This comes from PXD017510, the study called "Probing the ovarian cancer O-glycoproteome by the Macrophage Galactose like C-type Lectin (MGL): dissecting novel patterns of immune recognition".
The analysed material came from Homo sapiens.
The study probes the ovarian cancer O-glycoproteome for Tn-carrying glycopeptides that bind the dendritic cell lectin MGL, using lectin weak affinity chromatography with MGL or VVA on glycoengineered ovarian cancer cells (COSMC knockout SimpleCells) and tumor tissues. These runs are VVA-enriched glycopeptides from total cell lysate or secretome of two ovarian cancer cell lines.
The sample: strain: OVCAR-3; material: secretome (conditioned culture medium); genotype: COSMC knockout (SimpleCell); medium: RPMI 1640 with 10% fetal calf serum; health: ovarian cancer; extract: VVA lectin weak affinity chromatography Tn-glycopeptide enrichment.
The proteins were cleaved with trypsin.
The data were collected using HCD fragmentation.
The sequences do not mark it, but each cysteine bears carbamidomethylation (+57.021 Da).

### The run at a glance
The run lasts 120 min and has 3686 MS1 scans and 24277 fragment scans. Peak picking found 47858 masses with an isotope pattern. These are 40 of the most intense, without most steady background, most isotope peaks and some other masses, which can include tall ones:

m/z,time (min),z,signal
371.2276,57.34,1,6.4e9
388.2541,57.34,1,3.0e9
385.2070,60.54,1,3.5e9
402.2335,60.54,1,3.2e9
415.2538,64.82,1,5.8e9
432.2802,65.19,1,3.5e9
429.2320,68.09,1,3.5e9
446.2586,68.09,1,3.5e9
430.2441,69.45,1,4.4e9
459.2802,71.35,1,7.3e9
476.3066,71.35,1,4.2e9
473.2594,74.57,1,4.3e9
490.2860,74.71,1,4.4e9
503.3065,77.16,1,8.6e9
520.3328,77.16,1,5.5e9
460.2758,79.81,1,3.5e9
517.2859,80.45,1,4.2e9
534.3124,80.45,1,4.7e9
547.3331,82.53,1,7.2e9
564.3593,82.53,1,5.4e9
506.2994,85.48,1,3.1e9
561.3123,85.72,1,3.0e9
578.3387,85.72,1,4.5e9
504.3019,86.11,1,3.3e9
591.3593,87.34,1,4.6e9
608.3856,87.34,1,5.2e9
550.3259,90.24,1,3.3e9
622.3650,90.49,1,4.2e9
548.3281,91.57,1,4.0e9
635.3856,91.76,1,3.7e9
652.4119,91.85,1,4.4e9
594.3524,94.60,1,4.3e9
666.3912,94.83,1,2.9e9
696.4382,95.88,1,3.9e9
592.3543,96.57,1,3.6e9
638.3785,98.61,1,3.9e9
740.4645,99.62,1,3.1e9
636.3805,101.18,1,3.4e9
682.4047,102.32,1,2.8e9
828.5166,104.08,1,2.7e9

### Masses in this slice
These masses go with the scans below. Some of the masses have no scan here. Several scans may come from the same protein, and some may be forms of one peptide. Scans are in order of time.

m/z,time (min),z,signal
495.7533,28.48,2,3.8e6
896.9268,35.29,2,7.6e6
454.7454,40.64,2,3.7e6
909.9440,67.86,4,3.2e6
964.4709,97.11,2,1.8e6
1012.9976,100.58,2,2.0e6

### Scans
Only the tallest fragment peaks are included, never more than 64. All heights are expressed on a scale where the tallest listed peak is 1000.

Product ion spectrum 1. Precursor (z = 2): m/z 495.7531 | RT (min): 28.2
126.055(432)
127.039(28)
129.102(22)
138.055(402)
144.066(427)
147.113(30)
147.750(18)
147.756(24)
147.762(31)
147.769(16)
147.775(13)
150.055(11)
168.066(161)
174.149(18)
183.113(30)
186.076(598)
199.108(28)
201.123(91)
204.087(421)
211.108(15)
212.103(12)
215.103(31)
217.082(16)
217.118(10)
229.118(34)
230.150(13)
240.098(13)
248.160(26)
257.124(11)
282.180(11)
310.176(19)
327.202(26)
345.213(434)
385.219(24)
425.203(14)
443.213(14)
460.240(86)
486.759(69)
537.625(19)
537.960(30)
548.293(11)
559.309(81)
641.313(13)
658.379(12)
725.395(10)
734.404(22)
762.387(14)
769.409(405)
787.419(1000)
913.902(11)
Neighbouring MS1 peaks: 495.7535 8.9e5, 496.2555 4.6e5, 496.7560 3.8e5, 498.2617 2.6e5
Likeliest peptide: EVVDPT[Glycan:O-HexNAc1]K
Certainty: 0.90
Fragment annotation: Y0 = 787.42, HexNAc-H2O oxonium = 186.08, y3 = 345.21, HexNAc fragment oxonium = 144.07, HexNAc oxonium = 204.09, HexNAc fragment oxonium = 138.06, HexNAc-2H2O oxonium = 168.07, a2 = 201.12, y4 = 460.24, y5 = 559.31, b2 = 229.12, int(VD) = 215.10, y1 = 147.11, int(PT) = 199.11, y2 = 248.16, y3-18 = 327.20, y1-18 = 129.10, b3-18 = 310.18, b2-18 = 211.11, b4 = 443.21, b4-18 = 425.20, b6 = 641.31, y2-18 = 230.15, y6 = 658.38

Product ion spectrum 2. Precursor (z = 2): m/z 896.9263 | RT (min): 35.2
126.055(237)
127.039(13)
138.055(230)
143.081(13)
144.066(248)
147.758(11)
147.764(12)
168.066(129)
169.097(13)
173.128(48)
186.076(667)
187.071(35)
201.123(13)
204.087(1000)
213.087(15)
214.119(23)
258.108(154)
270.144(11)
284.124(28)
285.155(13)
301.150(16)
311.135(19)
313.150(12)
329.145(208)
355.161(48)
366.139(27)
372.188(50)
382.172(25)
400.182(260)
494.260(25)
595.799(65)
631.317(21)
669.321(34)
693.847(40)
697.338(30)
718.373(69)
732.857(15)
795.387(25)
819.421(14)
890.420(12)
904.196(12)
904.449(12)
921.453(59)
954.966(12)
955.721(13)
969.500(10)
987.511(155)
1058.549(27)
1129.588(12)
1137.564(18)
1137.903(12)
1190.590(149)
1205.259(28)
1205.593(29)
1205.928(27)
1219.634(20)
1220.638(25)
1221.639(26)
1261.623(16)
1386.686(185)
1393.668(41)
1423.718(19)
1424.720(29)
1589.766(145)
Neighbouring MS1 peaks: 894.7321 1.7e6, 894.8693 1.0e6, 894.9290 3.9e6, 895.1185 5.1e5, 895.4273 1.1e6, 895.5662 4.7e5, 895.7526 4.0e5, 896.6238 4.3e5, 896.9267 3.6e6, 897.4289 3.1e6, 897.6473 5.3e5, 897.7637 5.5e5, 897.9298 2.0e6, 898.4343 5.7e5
Likeliest peptide: unknown

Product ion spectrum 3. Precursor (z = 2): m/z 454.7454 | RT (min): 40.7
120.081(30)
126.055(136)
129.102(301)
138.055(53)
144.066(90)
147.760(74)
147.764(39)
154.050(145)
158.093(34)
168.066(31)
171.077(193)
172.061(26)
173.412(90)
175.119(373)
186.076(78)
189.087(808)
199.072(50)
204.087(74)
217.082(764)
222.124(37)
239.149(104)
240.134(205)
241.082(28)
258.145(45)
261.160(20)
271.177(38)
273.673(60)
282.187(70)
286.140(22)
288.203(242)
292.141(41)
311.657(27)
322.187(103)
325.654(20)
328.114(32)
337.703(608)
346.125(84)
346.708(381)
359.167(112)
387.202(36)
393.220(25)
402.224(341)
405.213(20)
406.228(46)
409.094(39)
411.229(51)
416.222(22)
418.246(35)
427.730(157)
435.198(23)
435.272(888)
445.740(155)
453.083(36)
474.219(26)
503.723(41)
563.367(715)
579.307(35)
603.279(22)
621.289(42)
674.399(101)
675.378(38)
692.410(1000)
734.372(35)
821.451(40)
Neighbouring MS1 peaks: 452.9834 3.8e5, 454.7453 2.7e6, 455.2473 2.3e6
Likeliest peptide: SEEKFLR
Certainty: 0.99
Fragment annotation: y5 = 692.41, y3 = 435.27, a2 = 189.09, b2 = 217.08, y4 = 563.37, y5-18^2+ = 337.70, y5^2+ = 346.71, y1 = 175.12, y6-18^2+ = 402.22, y2 = 288.20, int(EK-18) = 240.13, precursor-18^2+ = 445.74, y5-18 = 674.40, b3 = 346.13, y4^2+ = 282.19, y4-17^2+ = 273.67, y6^2+ = 411.23, b2-18 = 199.07, int(EK) = 258.15, b5 = 621.29, y6 = 821.45, y2-17 = 271.18, y5-17 = 675.38, int(EKF-18) = 387.20, y3-17 = 418.25, b6 = 734.37, y1-17 = 158.09, b3-18 = 328.11, imm(F) = 120.08, b4 = 474.22, b5-18 = 603.28, int(EKF) = 405.21, int(FL) = 261.16

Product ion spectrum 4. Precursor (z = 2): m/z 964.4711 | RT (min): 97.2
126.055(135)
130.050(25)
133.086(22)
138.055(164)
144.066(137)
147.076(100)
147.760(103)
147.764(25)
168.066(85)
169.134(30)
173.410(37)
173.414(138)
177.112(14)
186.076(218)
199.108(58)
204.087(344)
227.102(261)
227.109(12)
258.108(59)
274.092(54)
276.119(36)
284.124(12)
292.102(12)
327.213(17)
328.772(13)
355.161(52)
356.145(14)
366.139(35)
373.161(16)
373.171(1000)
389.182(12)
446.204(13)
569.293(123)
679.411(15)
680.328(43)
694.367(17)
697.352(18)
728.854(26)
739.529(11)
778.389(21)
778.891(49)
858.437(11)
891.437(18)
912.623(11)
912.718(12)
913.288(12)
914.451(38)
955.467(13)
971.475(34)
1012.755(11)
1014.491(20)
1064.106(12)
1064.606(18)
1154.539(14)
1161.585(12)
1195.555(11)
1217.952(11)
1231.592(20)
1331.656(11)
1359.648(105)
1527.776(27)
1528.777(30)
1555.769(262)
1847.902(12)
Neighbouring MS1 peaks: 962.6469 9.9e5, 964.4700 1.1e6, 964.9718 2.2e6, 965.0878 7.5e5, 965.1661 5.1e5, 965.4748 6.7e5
Likeliest peptide: IGRFGYGYGPYQPVPEQ
Certainty: 0.99
Fragment annotation: y3 = 373.17, b14 = 1555.77, int(PE) = 227.10, y5 = 569.29, b12 = 1359.65, y1 = 147.08, y2-18 = 258.11, int(PE-28) = 199.11, y3-18 = 355.16, b12^2+ = 680.33, b8 = 914.45, y2 = 276.12, b9 = 971.48, a14 isotope = 1528.78, a14 = 1527.78, b13^2+ = 728.85, y1-17 = 130.05, b14^2+ = 778.39, y9 = 1014.49, b11 = 1231.59, y6 = 697.35, b16^2+ = 891.44, b6 = 694.37, b3 = 327.21, y3-17 = 356.15, int(GPYQ) = 446.20, precursor-18^2+ = 955.47, int(PYQ) = 389.18, a12 = 1331.66

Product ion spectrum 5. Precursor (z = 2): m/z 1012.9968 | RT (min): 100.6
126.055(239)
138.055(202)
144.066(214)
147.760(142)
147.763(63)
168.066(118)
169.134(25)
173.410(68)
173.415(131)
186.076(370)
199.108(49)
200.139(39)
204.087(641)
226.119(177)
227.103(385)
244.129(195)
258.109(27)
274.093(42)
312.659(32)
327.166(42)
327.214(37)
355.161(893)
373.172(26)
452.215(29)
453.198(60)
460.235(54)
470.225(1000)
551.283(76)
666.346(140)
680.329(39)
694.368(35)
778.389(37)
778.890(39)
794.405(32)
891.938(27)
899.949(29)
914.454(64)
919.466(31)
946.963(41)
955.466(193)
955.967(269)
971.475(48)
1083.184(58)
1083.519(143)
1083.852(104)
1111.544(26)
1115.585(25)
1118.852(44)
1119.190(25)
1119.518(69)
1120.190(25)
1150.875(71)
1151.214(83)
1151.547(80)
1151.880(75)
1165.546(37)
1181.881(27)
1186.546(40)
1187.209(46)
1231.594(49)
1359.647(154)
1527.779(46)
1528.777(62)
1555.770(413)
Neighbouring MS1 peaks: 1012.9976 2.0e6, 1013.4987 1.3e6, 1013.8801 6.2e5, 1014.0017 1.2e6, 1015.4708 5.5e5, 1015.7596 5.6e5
Compared with scan 4, the neutral mass is about 97.05 Da heavier. Recurring here: scan 4's b6, b8, b9, b11, b12, b12^2+, b14 and b14^2+. Moved by the same mass: scan 4's y1 to 244.13 (y2 here), y2 to 373.17 (y3 here), y3 to 470.23 (y4 here), y5 to 666.35 (y6 here), y6 to 794.41 (y7 here).
Likeliest peptide: IGRFGYGYGPYQPVPEQP
Certainty: 0.99
Fragment annotation: y4 = 470.23, y3-18 = 355.16, b14 = 1555.77, y2-17 = 227.10, b17^2+ isotope = 955.97, y2 = 244.13, b17^2+ = 955.47, y2-18 = 226.12, b12 = 1359.65, y6 = 666.35, y5-18 = 551.28, b8 = 914.45, a14 isotope = 1528.78, y4-17 = 453.20, b11 = 1231.59, b9 = 971.48, a14 = 1527.78, b14^2+ isotope = 778.89, b12^2+ = 680.33, b3 = 327.21, b14^2+ = 778.39, b6 = 694.37, y7 = 794.41, y4-18 = 452.22, int(EQ) = 258.11, y3 = 373.17, y10 = 1111.54

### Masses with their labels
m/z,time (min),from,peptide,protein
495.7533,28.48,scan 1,EVVDPT[Glycan:O-HexNAc1]K,"AHSG of Bos taurus, a contaminant"
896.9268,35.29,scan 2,no label,-
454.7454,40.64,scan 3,SEEKFLR,STATH
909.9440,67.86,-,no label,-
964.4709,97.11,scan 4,IGRFGYGYGPYQPVPEQ,STATH
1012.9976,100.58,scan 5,IGRFGYGYGPYQPVPEQP,STATH

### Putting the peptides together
- Scans 3, 4 and 5: 3 peptides of Statherin (STATH, P02808). These scans cover residues 22-28 and 30-47 of its 62 residues.